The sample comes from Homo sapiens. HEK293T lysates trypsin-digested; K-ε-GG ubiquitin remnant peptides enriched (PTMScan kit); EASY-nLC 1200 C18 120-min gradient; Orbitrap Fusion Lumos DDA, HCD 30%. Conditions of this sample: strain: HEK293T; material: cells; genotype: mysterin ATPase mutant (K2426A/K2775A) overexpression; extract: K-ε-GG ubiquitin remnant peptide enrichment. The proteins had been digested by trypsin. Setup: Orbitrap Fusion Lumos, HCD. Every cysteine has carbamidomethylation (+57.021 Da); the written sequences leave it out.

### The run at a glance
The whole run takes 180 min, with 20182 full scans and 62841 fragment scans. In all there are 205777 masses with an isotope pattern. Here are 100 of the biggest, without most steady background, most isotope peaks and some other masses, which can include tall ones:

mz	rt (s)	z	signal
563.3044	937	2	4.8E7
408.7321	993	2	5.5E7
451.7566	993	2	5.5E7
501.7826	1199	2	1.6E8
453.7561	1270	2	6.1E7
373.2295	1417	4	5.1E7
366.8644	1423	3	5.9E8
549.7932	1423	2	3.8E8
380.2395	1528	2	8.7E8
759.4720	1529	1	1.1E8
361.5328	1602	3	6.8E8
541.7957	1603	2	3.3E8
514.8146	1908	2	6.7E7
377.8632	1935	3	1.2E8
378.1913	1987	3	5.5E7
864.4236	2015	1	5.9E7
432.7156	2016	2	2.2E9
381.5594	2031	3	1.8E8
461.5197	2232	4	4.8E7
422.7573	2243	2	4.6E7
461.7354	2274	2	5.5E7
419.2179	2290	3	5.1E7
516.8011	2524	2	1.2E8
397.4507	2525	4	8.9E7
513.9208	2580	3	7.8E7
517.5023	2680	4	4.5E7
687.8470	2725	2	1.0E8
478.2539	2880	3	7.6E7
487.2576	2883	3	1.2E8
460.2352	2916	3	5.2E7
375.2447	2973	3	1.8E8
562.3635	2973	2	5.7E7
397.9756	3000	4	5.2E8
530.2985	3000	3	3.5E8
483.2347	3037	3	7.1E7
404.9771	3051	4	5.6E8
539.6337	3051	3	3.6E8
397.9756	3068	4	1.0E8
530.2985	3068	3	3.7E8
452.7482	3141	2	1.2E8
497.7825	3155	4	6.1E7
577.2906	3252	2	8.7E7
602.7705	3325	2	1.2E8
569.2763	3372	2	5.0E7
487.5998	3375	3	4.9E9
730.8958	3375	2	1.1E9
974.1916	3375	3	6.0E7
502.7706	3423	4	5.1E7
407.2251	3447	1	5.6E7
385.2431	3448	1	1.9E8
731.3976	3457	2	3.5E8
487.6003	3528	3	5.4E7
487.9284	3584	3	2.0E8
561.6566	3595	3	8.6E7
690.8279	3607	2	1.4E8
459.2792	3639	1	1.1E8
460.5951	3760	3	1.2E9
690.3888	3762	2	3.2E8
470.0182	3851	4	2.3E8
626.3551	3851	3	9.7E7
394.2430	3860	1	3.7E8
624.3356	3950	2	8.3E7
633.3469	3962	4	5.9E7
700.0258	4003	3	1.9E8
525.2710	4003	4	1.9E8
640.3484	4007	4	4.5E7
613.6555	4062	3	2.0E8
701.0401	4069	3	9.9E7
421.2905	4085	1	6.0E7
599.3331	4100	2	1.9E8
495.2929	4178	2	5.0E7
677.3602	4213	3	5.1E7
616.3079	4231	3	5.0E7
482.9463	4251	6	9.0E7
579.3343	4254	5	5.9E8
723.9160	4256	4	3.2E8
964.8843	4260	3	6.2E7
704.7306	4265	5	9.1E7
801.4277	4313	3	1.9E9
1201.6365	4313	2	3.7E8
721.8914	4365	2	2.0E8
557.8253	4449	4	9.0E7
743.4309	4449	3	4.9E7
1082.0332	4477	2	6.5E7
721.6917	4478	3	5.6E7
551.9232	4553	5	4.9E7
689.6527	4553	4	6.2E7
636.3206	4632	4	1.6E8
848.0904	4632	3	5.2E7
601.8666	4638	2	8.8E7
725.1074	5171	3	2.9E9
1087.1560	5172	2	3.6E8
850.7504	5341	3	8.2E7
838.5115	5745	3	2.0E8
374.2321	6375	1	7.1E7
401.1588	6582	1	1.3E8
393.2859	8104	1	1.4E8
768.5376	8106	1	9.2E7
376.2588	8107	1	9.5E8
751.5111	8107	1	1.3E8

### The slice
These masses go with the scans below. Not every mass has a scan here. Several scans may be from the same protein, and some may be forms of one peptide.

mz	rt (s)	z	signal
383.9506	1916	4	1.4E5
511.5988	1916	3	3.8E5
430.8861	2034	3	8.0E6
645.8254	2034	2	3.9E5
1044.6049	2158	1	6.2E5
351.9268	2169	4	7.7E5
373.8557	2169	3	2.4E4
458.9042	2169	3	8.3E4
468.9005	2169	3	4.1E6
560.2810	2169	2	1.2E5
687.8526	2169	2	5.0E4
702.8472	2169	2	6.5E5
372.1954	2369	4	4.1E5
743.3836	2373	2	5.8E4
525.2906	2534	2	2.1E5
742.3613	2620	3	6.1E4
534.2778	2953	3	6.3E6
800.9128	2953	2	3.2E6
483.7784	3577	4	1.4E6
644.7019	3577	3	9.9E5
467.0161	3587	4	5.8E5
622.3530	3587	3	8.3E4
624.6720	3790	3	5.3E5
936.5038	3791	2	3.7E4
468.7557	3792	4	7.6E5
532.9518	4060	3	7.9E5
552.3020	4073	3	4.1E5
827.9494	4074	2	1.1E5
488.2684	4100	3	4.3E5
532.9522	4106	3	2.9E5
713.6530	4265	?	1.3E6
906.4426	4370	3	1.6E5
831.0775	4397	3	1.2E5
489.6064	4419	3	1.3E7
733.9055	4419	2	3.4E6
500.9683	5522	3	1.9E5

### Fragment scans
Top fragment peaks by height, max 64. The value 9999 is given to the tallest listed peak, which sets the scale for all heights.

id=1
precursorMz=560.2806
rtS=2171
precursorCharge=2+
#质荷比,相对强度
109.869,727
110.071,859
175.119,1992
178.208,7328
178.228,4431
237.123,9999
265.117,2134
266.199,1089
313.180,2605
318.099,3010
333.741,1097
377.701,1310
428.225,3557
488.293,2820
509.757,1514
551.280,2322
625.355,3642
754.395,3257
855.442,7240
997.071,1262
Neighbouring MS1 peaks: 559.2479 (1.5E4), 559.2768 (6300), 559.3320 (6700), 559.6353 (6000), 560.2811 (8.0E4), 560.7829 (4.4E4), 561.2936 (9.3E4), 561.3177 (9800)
Fragment matches: {"110.071": "H immonium", "175.119": "y1", "237.123": "a2", "265.117": "b2", "313.180": "y4++", "377.701": "y5++", "428.225": "y6++", "488.293": "y3", "509.757": "y7++", "551.280": "prec-H2O++", "625.355": "y4", "754.395": "y5", "855.442": "y6"}
Top candidate: TYTEHAK[+114.0429]R (confidence 99%)

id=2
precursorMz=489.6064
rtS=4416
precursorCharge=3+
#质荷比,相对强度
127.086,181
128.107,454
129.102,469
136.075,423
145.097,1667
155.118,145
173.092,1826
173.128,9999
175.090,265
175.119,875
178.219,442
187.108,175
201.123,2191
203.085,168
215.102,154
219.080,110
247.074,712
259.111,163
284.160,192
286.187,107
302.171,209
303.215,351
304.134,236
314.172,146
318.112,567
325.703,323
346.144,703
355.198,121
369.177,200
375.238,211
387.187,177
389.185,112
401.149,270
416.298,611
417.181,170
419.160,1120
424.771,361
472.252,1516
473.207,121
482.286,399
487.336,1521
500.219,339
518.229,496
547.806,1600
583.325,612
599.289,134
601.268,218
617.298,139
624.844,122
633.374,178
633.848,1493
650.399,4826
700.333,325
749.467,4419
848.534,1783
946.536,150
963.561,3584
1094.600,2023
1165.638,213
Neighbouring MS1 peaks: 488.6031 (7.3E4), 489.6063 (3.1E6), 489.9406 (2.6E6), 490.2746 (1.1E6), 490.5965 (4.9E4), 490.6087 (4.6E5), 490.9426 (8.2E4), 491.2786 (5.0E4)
Fragment matches: {"136.075": "Y immonium", "145.097": "internal-TA-CO", "173.092": "internal-TA", "173.128": "a2", "175.090": "internal-AM-CO", "175.119": "y1", "187.108": "internal-DV-CO", "201.123": "b2", "203.085": "internal-AM", "215.102": "internal-DV", "219.080": "internal-MD-CO", "247.074": "internal-MD", "284.160": "b3-H2O", "286.187": "y2-NH3", "302.171": "b3", "303.215": "y2", "304.134": "internal-TAM", "314.172": "internal-DVV", "318.112": "internal-AMD", "325.703": "y5++", "346.144": "internal-MDV", "355.198": "b4-H2O", "375.238": "y6++", "416.298": "y3", "417.181": "internal-AMDV", "419.160": "internal-TAMD", "424.771": "y7++", "482.286": "y8++", "487.336": "y4", "547.806": "y9++", "583.325": "y10++", "601.268": "b6-H2O", "624.844": "y11-H2O++", "633.374": "y5-NH3", "633.848": "y11++", "650.399": "y5", "700.333": "b7-H2O", "749.467": "y6", "848.534": "y7", "946.536": "y8-NH3", "963.561": "y8", "1094.600": "y9", "1165.638": "y10"}
Top candidate: TVTAMDVVYALKR (confidence 99%)

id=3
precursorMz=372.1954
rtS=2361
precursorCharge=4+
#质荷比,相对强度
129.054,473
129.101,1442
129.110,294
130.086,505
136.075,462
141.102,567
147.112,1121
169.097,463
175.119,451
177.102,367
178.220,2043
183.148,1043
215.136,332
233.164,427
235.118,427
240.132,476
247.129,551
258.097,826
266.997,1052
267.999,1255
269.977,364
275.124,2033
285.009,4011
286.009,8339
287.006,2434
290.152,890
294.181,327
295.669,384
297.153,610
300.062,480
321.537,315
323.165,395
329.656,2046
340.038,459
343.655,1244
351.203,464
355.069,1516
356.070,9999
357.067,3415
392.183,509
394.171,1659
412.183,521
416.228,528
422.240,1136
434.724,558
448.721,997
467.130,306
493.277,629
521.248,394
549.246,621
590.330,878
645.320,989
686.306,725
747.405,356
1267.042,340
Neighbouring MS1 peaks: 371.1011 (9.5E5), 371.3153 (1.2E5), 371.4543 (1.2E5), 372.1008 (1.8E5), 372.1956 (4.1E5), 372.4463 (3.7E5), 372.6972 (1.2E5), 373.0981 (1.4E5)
Fragment matches: {"129.101": "y1-H2O", "130.086": "y1-NH3", "147.112": "y1", "240.132": "internal-PAA", "247.129": "a2", "275.124": "b2", "294.181": "y2", "295.669": "y6++", "297.153": "internal-PAAG", "343.655": "b5++", "351.203": "y3", "392.183": "b6++", "394.171": "b3-H2O", "412.183": "b3", "422.240": "y4", "448.721": "b7++", "493.277": "y5", "521.248": "a4", "549.246": "b4", "590.330": "y6", "686.306": "b5"}
Top candidate: HHHHHPLPAAGFK (confidence 99%)

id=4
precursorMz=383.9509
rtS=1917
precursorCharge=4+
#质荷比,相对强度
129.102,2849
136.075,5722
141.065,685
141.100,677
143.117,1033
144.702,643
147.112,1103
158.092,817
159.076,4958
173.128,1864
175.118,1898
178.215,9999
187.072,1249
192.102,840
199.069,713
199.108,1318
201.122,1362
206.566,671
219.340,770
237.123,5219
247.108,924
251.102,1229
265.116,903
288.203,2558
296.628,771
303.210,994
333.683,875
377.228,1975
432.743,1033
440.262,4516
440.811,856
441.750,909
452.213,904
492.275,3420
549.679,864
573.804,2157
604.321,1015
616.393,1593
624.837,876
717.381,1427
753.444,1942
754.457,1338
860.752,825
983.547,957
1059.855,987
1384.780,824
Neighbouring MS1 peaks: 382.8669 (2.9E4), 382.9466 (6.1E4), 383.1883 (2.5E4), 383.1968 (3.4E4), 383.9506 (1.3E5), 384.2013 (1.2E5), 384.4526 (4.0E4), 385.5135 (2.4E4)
Fragment matches: {"129.102": "y1-H2O", "136.075": "Y immonium", "147.112": "y1", "159.076": "a2", "187.072": "b2", "303.210": "y2", "377.228": "y5++", "432.743": "y6-H2O++", "441.750": "y6++", "492.275": "y7++", "573.804": "y8++", "616.393": "y4", "753.444": "y5", "983.547": "y7"}
Top candidate: DAVTYTEHAK[+114.0429]RK (confidence 99%)

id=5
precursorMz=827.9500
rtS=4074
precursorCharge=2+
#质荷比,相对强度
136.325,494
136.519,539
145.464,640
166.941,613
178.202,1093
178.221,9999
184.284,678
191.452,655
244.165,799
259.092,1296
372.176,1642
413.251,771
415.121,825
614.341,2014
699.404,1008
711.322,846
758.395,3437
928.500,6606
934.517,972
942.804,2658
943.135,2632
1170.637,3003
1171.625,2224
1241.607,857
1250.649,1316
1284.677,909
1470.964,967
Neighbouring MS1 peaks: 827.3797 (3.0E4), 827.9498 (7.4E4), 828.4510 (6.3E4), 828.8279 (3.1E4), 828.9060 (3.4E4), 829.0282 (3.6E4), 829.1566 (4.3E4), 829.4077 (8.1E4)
Fragment matches: {"259.092": "b2", "372.176": "b3", "413.251": "internal-K[+114.0429]VA", "614.341": "y5", "758.395": "y7", "928.500": "y9", "1170.637": "y10"}
Top candidate: EELLK[+114.0429]VAGSPGWVR (confidence 90%)

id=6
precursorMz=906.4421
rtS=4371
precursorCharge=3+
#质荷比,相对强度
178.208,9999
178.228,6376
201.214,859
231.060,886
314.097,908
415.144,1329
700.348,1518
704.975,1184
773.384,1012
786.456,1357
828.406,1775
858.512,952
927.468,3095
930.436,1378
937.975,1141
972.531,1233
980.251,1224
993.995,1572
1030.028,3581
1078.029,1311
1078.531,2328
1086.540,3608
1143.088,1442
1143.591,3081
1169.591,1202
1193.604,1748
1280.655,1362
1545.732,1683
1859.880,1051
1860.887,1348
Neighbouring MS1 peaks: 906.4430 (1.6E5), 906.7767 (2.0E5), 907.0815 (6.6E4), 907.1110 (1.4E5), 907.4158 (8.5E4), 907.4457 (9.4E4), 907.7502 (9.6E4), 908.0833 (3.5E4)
Fragment matches: {"231.060": "b2", "314.097": "b3-H2O", "415.144": "b4-H2O", "786.456": "y6", "972.531": "y8", "993.995": "y17++", "1078.029": "y19-NH3++", "1078.531": "y19-NH3++ isotope", "1086.540": "y19++", "1143.088": "y20++", "1143.591": "y20++ isotope", "1193.604": "y21++", "1545.732": "y13"}
Top candidate: DDTTLNALNTLHESGYDAGK[+114.0429]ALQR (confidence 90%)

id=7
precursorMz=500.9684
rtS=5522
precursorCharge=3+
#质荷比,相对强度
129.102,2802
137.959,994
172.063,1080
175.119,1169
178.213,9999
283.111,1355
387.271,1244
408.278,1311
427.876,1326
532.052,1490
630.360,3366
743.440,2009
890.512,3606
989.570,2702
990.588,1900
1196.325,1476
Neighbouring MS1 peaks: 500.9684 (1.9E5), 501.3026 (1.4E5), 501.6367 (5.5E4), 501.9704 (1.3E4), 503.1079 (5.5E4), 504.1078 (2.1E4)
Fragment matches: {"129.102": "a2", "175.119": "y1", "387.271": "y3", "630.360": "y5", "743.440": "y6", "890.512": "y7", "989.570": "y8"}
Top candidate: GVLK[+114.0429]VFLENVIR (confidence 99%)

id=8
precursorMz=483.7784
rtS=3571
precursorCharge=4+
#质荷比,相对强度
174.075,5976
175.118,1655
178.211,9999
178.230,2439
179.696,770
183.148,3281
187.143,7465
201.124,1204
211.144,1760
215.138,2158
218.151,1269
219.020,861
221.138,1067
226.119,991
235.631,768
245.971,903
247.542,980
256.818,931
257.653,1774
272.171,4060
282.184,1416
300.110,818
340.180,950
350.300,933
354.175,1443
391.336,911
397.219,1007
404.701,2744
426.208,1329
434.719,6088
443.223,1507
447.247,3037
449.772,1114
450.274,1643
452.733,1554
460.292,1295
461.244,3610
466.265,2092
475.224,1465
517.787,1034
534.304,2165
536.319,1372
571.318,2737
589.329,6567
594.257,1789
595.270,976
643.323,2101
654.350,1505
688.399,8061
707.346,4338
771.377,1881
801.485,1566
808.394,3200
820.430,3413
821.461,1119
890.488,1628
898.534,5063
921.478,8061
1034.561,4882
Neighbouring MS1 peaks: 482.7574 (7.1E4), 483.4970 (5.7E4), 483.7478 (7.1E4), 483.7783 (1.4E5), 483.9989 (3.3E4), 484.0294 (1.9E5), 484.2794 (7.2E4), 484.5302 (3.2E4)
Fragment matches: {"183.148": "internal-IP-CO", "187.143": "a2", "201.124": "y2-NH3", "211.144": "internal-IP", "215.138": "b2", "218.151": "y2", "404.701": "b7++", "443.223": "internal-EK[+114.0429]A", "449.772": "y7++", "452.733": "b8-NH3++", "460.292": "y3", "461.244": "b8++", "517.787": "b9++", "571.318": "y4-H2O", "589.329": "y4", "688.399": "y5", "801.485": "y6", "808.394": "b7", "898.534": "y7", "921.478": "b8", "1034.561": "b9"}
Top candidate: TLAEHQQLIPLVEK[+114.0429]AK (confidence 99%)

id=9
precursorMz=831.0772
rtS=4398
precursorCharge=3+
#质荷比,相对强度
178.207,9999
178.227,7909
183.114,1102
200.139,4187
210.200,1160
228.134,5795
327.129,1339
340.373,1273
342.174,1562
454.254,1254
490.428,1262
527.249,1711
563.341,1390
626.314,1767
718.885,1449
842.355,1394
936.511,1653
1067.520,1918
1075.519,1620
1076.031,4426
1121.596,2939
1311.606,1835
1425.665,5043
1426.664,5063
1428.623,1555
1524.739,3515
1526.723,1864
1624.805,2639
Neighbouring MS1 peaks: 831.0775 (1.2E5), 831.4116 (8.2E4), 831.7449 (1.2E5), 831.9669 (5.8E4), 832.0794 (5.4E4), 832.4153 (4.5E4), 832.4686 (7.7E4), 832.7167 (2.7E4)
Fragment matches: {"200.139": "a2", "228.134": "b2", "327.129": "internal-PND", "342.174": "b3", "563.341": "y4", "626.314": "internal-PNDSIV", "936.511": "y6", "1075.519": "y17++", "1311.606": "y9", "1425.665": "y10", "1426.664": "y10 isotope", "1524.739": "y11"}
Top candidate: NLNPNDSIVVNSCQMK[+114.0429]FQLR (confidence 90%)

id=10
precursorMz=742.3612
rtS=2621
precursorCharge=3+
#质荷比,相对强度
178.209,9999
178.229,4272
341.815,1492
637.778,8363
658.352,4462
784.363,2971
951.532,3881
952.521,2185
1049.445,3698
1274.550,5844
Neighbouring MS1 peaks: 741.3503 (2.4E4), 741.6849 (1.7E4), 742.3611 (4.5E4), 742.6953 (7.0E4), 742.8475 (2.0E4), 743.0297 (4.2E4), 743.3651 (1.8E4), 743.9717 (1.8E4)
Fragment matches: {"637.778": "y12++", "658.352": "b5", "784.363": "y15++", "951.532": "b8", "1049.445": "y10", "1274.550": "y12"}
Top candidate: VK[+114.0429]TSQPPVPQGEAEEDSQGK (confidence 60%)

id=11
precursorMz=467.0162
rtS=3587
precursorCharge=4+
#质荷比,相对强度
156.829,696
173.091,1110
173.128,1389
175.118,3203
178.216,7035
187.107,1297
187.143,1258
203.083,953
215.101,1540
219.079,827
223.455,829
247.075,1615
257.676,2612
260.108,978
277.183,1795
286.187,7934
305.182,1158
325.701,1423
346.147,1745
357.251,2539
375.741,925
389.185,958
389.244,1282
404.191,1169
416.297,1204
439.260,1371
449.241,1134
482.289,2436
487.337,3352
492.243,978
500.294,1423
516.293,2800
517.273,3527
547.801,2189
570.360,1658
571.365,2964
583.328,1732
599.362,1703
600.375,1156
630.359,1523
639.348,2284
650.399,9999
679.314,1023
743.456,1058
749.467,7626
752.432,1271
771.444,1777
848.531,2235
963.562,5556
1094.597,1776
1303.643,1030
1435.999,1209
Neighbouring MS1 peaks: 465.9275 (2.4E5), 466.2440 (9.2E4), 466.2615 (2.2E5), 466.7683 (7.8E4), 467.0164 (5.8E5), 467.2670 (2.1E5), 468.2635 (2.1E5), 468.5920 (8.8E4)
Relative to scan 2, the neutral mass is about 398.24 Da heavier. Recurring here: that scan's y5++, y6, y7, y8, y8++, y9, y9++ and y10++. Moved by the same mass: that scan's b2 to 599.362 (b4 here).
Fragment matches: {"173.091": "internal-TA", "175.118": "y1", "187.107": "internal-DV-CO", "203.083": "internal-AM", "215.101": "internal-DV", "219.079": "internal-MD-CO", "247.075": "internal-MD", "286.187": "y2-NH3", "325.701": "y5++", "416.297": "y3", "482.289": "y8++", "487.337": "y4", "500.294": "b3", "547.801": "y9++", "571.365": "a4", "583.328": "y10++", "599.362": "b4", "650.399": "y5", "743.456": "a6", "749.467": "y6", "771.444": "b6", "848.531": "y7", "963.562": "y8", "1094.597": "y9"}
Top candidate: RK[+114.0429]TVTAMDVVYALKR (confidence 99%)

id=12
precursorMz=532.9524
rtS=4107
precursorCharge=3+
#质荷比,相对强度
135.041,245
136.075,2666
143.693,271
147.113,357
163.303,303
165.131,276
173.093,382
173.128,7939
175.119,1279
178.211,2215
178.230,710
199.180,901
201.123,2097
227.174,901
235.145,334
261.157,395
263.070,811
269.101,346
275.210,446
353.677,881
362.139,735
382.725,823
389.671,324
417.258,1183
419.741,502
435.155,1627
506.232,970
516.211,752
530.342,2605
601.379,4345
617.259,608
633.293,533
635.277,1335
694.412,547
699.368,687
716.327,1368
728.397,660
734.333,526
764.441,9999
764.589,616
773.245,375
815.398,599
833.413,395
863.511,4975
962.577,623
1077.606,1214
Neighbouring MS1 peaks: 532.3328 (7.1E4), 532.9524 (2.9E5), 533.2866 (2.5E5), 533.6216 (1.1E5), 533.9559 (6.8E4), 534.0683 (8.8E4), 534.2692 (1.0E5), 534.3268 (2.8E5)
Fragment matches: {"136.075": "Y immonium", "173.093": "internal-TA", "173.128": "a2", "175.119": "y1", "201.123": "b2", "263.070": "internal-M[+15.9949]D", "362.139": "internal-M[+15.9949]DV", "382.725": "y5++", "417.258": "y2", "435.155": "internal-TAM[+15.9949]D", "530.342": "y3", "601.379": "y4", "617.259": "b6-H2O", "635.277": "b6", "716.327": "b7-H2O", "734.333": "b7", "764.441": "y5", "815.398": "b8-H2O", "833.413": "b8", "863.511": "y6", "962.577": "y7", "1077.606": "y8"}
Top candidate: TVTAM[+15.9949]DVVYALK[+114.0429]R (confidence 99%)

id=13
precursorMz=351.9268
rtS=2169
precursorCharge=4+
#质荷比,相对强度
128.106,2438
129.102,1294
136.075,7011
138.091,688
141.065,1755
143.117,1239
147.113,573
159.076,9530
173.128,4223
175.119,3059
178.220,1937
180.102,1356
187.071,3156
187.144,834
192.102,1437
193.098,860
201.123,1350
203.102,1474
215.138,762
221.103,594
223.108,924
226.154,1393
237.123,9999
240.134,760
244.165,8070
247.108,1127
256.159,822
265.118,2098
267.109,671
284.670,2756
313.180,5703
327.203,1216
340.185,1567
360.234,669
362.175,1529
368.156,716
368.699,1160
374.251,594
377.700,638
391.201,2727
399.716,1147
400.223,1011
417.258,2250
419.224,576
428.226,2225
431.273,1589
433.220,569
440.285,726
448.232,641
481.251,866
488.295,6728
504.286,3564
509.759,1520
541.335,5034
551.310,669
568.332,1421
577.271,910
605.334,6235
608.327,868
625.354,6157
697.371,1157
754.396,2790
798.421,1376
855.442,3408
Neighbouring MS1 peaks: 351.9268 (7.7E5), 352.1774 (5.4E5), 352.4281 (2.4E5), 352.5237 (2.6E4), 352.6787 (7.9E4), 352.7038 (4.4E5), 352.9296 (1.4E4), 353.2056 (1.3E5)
Relative to scan 4, the neutral mass is about 128.10 Da lighter. Recurring here: scan 4's b2. Moved by the same mass, divided by the ion's charge: that scan's y2 to 175.119 (y1 here), y4 to 488.295 (y3 here), y5 to 625.354 (y4 here), y5++ to 313.180 (y4++ here), y6++ to 377.700 (y5++ here).
Fragment matches: {"136.075": "Y immonium", "159.076": "a2", "173.128": "internal-VT-CO", "175.119": "y1", "187.071": "b2", "201.123": "internal-VT", "237.123": "internal-TY-CO", "247.108": "internal-TY-H2O", "265.118": "internal-TY", "267.109": "internal-EH", "313.180": "y4++", "368.156": "internal-TEH", "368.699": "y5-H2O++", "377.700": "y5++", "417.258": "y2", "419.224": "y6-H2O++", "428.226": "y6++", "488.295": "y3", "509.759": "y7++", "608.327": "y4-NH3", "625.354": "y4", "754.396": "y5", "855.442": "y6"}
Top candidate: DAVTYTEHAK[+114.0429]R (confidence 99%)

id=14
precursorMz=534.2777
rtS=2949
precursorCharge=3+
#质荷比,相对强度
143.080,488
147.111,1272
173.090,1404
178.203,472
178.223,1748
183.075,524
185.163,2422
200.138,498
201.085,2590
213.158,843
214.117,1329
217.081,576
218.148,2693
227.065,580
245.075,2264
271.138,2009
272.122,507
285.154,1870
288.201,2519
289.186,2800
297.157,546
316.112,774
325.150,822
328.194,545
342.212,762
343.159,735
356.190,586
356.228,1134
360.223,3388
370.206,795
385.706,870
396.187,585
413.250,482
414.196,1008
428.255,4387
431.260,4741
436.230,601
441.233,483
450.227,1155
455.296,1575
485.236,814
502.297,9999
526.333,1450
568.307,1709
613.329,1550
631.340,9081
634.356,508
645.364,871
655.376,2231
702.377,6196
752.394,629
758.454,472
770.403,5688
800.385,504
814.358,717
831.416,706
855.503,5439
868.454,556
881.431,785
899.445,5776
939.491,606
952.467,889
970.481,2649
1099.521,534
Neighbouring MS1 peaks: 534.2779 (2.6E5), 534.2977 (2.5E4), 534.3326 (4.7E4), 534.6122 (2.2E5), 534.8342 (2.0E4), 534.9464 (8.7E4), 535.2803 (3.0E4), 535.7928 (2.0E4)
Fragment matches: {"143.080": "internal-AA", "147.111": "y1", "173.090": "internal-AE-CO", "183.075": "internal-AE-H2O", "200.138": "y2-H2O", "201.085": "internal-AE", "214.117": "internal-AAA", "217.081": "internal-ED-CO", "218.148": "y2", "227.065": "internal-ED-H2O", "245.075": "internal-ED", "272.122": "internal-AEA", "285.154": "internal-AAAA", "289.186": "y3", "316.112": "internal-AED", "328.194": "b5++", "342.212": "y4-H2O", "343.159": "internal-AEAA", "356.228": "b2", "360.223": "y4", "385.706": "b6++", "413.250": "internal-K[+114.0429]VA", "431.260": "y5", "450.227": "b7++", "455.296": "b3", "502.297": "y6", "526.333": "b4", "613.329": "y7-H2O", "631.340": "y7", "655.376": "b5", "702.377": "y8", "752.394": "b6-H2O", "770.403": "b6", "831.416": "y9", "881.431": "b7-H2O", "899.445": "b7", "952.467": "b8-H2O", "970.481": "b8", "1099.521": "b9"}
Top candidate: IK[+114.0429]VAEDEAEAAAAAK (confidence 99%)

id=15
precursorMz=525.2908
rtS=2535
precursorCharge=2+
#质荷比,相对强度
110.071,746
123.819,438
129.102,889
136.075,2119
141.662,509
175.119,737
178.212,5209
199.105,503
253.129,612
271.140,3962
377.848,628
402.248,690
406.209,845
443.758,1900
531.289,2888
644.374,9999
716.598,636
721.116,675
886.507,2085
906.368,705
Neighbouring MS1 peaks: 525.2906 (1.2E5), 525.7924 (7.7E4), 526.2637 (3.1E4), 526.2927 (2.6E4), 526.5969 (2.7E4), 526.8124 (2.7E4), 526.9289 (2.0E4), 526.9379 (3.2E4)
Fragment matches: {"136.075": "Y immonium", "175.119": "y1", "402.248": "y3", "406.209": "b2", "443.758": "y6++", "531.289": "y4", "644.374": "y5", "886.507": "y6"}
Top candidate: YK[+114.0429]IENIR (confidence 99%)

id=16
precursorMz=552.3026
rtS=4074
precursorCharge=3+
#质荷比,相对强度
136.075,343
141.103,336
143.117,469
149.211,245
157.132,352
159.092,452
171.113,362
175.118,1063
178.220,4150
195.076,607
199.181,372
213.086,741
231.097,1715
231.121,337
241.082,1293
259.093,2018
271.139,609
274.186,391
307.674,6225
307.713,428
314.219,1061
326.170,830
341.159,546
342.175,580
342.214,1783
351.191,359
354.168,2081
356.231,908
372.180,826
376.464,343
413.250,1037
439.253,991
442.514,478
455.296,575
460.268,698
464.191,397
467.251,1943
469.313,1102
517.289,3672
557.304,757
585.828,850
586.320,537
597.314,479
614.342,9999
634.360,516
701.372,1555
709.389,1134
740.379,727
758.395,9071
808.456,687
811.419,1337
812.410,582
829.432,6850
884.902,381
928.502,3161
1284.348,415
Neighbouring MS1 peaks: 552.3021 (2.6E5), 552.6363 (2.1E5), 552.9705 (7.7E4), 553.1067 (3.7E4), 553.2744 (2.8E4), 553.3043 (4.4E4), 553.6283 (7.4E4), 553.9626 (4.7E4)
The same neutral mass as scan 5, at another charge and at about the same time. The peaks in common include that scan's b2, b3, y5, y7 and y9.
Fragment matches: {"143.117": "internal-VA-CO", "159.092": "W immonium", "171.113": "internal-VA", "175.118": "y1", "231.097": "a2", "241.082": "b2-H2O", "259.093": "b2", "274.186": "y2", "307.674": "y5++", "314.219": "internal-K[+114.0429]V-CO", "341.159": "internal-PGW", "342.214": "internal-K[+114.0429]V", "351.191": "y6++", "354.168": "b3-H2O", "356.231": "internal-LK[+114.0429]", "372.180": "b3", "413.250": "internal-K[+114.0429]VA", "455.296": "internal-LK[+114.0429]V", "460.268": "y3", "467.251": "b4-H2O", "469.313": "internal-LLK[+114.0429]", "517.289": "y4", "585.828": "y10++", "597.314": "y5-NH3", "614.342": "y5", "701.372": "y6", "709.389": "b5-H2O", "740.379": "y7-H2O", "758.395": "y7", "808.456": "b6-H2O", "811.419": "y8-H2O", "812.410": "y8-NH3", "829.432": "y8", "928.502": "y9"}
Top candidate: EELLK[+114.0429]VAGSPGWVR (confidence 99%)

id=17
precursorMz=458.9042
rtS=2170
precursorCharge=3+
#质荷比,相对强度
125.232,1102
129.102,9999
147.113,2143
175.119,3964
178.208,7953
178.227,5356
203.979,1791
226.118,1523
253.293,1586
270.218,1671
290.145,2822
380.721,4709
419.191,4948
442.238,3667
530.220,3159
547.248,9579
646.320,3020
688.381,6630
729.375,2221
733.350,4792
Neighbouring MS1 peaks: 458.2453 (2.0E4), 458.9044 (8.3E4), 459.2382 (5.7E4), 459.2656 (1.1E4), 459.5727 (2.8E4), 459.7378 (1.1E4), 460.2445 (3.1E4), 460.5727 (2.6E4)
Fragment matches: {"175.119": "y1", "290.145": "y2", "419.191": "y3", "442.238": "b3", "530.220": "y4-NH3", "547.248": "y4", "646.320": "y5", "729.375": "b6", "733.350": "y6"}
Top candidate: AK[+114.0429]QLSSVQEDR (confidence 99%)

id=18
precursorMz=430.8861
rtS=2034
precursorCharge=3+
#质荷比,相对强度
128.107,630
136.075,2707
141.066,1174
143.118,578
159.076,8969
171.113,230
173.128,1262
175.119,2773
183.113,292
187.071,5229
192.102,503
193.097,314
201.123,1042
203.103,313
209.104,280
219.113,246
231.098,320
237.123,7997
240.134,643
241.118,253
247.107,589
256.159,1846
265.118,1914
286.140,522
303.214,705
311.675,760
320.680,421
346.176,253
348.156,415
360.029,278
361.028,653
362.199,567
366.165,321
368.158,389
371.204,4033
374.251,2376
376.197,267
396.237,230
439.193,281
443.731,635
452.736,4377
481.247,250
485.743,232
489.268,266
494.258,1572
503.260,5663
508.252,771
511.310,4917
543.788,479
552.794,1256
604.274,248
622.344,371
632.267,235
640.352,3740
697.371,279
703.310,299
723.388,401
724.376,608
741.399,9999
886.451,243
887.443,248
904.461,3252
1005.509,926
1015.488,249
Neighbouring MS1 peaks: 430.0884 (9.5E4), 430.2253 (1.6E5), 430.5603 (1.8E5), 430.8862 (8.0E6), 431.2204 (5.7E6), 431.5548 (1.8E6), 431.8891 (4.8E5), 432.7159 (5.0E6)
Relative to scan 13, the neutral mass is about 114.04 Da lighter. Recurring here: scan 13's b2 and y1. Moved by the same mass, divided by the ion's charge: that scan's y2 to 303.214, y3 to 374.251, y4 to 511.310, y4++ to 256.159, y5 to 640.352.
Fragment matches: {"136.075": "Y immonium", "143.118": "internal-AV-CO", "159.076": "a2", "171.113": "internal-AV", "173.128": "internal-VT-CO", "175.119": "y1", "183.113": "internal-VT-H2O", "187.071": "b2", "201.123": "internal-VT", "203.103": "internal-TE-CO", "209.104": "internal-HA", "231.098": "internal-TE", "237.123": "internal-TY-CO", "247.107": "internal-TY-H2O", "256.159": "y4++", "265.118": "internal-TY", "286.140": "b3", "303.214": "y2", "311.675": "y5-H2O++", "320.680": "y5++", "348.156": "internal-TYT-H2O", "362.199": "y6-H2O++", "366.165": "internal-TYT", "368.158": "internal-TEH", "371.204": "y6++", "374.251": "y3", "439.193": "internal-TEHA", "443.731": "y7-H2O++", "452.736": "y7++", "494.258": "y8-H2O++", "503.260": "y8++", "511.310": "y4", "543.788": "y9-H2O++", "552.794": "y9++", "622.344": "y5-H2O", "640.352": "y5", "723.388": "y6-H2O", "724.376": "y6-NH3", "741.399": "y6", "886.451": "y7-H2O", "887.443": "y7-NH3", "904.461": "y7", "1005.509": "y8"}
Top candidate: DAVTYTEHAKR (confidence 99%)

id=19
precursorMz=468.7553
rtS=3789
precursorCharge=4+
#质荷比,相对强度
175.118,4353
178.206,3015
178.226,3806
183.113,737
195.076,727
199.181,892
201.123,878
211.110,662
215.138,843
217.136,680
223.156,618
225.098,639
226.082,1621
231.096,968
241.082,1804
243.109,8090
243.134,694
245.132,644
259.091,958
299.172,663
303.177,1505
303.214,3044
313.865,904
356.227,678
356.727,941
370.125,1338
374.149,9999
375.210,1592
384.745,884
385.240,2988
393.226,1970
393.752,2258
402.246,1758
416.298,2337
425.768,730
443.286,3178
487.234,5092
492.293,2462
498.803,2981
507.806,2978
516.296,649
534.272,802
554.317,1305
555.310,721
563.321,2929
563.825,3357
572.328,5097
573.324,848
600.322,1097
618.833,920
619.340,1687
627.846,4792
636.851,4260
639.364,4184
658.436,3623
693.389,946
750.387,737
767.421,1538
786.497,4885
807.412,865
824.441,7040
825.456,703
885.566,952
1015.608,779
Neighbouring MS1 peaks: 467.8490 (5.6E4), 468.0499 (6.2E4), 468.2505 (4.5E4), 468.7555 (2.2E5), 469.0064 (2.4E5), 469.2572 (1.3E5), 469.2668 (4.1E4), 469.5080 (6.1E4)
Fragment matches: {"175.118": "y1", "215.138": "internal-IE-CO", "217.136": "internal-ML-CO", "225.098": "b2-H2O", "226.082": "b2-NH3", "231.096": "internal-EE-CO", "241.082": "internal-EE-H2O", "243.109": "b2", "243.134": "internal-IE", "245.132": "internal-ML", "259.091": "internal-EE", "303.214": "y2", "356.227": "internal-K[+114.0429]L", "374.149": "b3", "385.240": "y5-NH3++", "393.752": "y5++", "416.298": "y3", "443.286": "y6++", "487.234": "b4", "498.803": "y7-H2O++", "507.806": "y7++", "563.321": "y8-H2O++", "563.825": "y8-H2O++ isotope", "572.328": "y8++", "600.322": "b5", "627.846": "y9-H2O++", "636.851": "y9++", "658.436": "y4", "693.389": "y10++", "786.497": "y5", "885.566": "y6"}
Top candidate: NQMLIEEEVQK[+114.0429]LKR (confidence 99%)

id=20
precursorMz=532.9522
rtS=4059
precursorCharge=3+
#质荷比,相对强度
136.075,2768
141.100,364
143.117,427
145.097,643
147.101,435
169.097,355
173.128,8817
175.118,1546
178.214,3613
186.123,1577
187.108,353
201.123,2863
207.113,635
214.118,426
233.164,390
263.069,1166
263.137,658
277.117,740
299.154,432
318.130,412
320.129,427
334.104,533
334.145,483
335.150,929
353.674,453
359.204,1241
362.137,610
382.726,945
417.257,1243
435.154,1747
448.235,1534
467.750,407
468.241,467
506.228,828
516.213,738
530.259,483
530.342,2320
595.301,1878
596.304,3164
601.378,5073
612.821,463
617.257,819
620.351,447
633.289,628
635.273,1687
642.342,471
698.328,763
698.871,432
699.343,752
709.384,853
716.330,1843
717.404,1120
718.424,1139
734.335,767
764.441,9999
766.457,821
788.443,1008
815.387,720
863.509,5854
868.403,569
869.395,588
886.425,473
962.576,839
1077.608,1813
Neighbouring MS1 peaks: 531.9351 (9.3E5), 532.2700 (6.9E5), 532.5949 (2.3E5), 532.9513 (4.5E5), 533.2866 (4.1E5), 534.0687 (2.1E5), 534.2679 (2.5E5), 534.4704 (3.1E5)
The same precursor as scan 12. Recurring here: that scan's y2, y3, y4, y5, y5++, y6, y7 and y8.
Fragment matches: {"136.075": "Y immonium", "173.128": "a2", "175.118": "y1", "201.123": "b2", "263.069": "internal-M[+15.9949]D", "263.137": "internal-VY", "320.129": "internal-TAM[+15.9949]", "334.104": "internal-AM[+15.9949]D", "362.137": "internal-M[+15.9949]DV", "382.726": "y5++", "417.257": "y2", "435.154": "internal-TAM[+15.9949]D", "530.342": "y3", "601.378": "y4", "612.821": "y9++", "617.257": "b6-H2O", "635.273": "b6", "698.871": "y11++", "716.330": "b7-H2O", "734.335": "b7", "764.441": "y5", "815.387": "b8-H2O", "863.509": "y6", "962.576": "y7", "1077.608": "y8"}
Top candidate: TVTAM[+15.9949]DVVYALK[+114.0429]R (confidence 99%)

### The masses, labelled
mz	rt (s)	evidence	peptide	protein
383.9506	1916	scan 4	DAVTYTEHAK[+114.0429]RK	H4C1
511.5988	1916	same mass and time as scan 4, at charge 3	DAVTYTEHAK[+114.0429]RK	H4C1
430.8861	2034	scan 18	DAVTYTEHAKR	H4C1
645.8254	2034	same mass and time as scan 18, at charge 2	DAVTYTEHAKR	H4C1
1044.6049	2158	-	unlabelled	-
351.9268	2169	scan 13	DAVTYTEHAK[+114.0429]R	H4C1
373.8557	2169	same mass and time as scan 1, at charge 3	TYTEHAK[+114.0429]R	H4C1
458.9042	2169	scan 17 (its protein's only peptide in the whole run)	AK[+114.0429]QLSSVQEDR	NCAPH2 (rests on one peptide)
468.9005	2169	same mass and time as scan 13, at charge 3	DAVTYTEHAK[+114.0429]R	H4C1
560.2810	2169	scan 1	TYTEHAK[+114.0429]R	H4C1
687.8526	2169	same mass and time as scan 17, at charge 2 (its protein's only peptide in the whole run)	AK[+114.0429]QLSSVQEDR	NCAPH2 (rests on one peptide)
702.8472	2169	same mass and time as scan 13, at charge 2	DAVTYTEHAK[+114.0429]R	H4C1
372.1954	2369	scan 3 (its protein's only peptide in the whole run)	HHHHHPLPAAGFK	MEPCE (rests on one peptide)
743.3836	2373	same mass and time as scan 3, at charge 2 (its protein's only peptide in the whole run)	HHHHHPLPAAGFK	MEPCE (rests on one peptide)
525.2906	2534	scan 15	YK[+114.0429]IENIR	UCHL5
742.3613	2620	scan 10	VK[+114.0429]TSQPPVPQGEAEEDSQGK (uncertain)	GTF3C1, if the peptide is right
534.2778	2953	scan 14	IK[+114.0429]VAEDEAEAAAAAK	SLC3A2
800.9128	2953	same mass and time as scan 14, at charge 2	IK[+114.0429]VAEDEAEAAAAAK	SLC3A2
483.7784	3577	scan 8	TLAEHQQLIPLVEK[+114.0429]AK	UCHL5
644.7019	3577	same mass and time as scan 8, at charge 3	TLAEHQQLIPLVEK[+114.0429]AK	UCHL5
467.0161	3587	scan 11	RK[+114.0429]TVTAMDVVYALKR	H4C1
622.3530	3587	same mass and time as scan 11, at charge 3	RK[+114.0429]TVTAMDVVYALKR	H4C1
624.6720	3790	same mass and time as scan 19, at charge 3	NQMLIEEEVQK[+114.0429]LKR	UCHL5
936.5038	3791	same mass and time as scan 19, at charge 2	NQMLIEEEVQK[+114.0429]LKR	UCHL5
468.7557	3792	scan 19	NQMLIEEEVQK[+114.0429]LKR	UCHL5
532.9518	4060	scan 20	TVTAM[+15.9949]DVVYALK[+114.0429]R	H4C1
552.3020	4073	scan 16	EELLK[+114.0429]VAGSPGWVR	SLC3A2
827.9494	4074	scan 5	EELLK[+114.0429]VAGSPGWVR	SLC3A2
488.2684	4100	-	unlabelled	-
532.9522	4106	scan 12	TVTAM[+15.9949]DVVYALK[+114.0429]R	H4C1
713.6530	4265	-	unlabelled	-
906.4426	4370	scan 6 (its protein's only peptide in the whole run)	DDTTLNALNTLHESGYDAGK[+114.0429]ALQR	RERE (rests on one peptide)
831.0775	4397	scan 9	NLNPNDSIVVNSCQMK[+114.0429]FQLR	GTF3C1
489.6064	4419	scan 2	TVTAMDVVYALKR	H4C1
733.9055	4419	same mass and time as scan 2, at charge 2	TVTAMDVVYALKR	H4C1
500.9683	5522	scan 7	GVLK[+114.0429]VFLENVIR	H4C1

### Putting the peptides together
- Scans 1, 2, 4, 7, 11, 12, 13, 18 and 20: 6 peptides of Histone H4 (H4C1, P62805). These scans cover residues 57-93 of its 103 residues.
- Scans 5, 14 and 16: 2 peptides of Amino acid transporter heavy chain SLC3A2 (SLC3A2, P08195). These scans cover residues 146-160 and 167-180 of its 630 residues.
- Scans 8, 15 and 19: 3 peptides of Ubiquitin carboxyl-terminal hydrolase isozyme L5 (UCHL5, Q9Y5K5). These scans cover residues 267-287 and 302-317 of its 329 residues.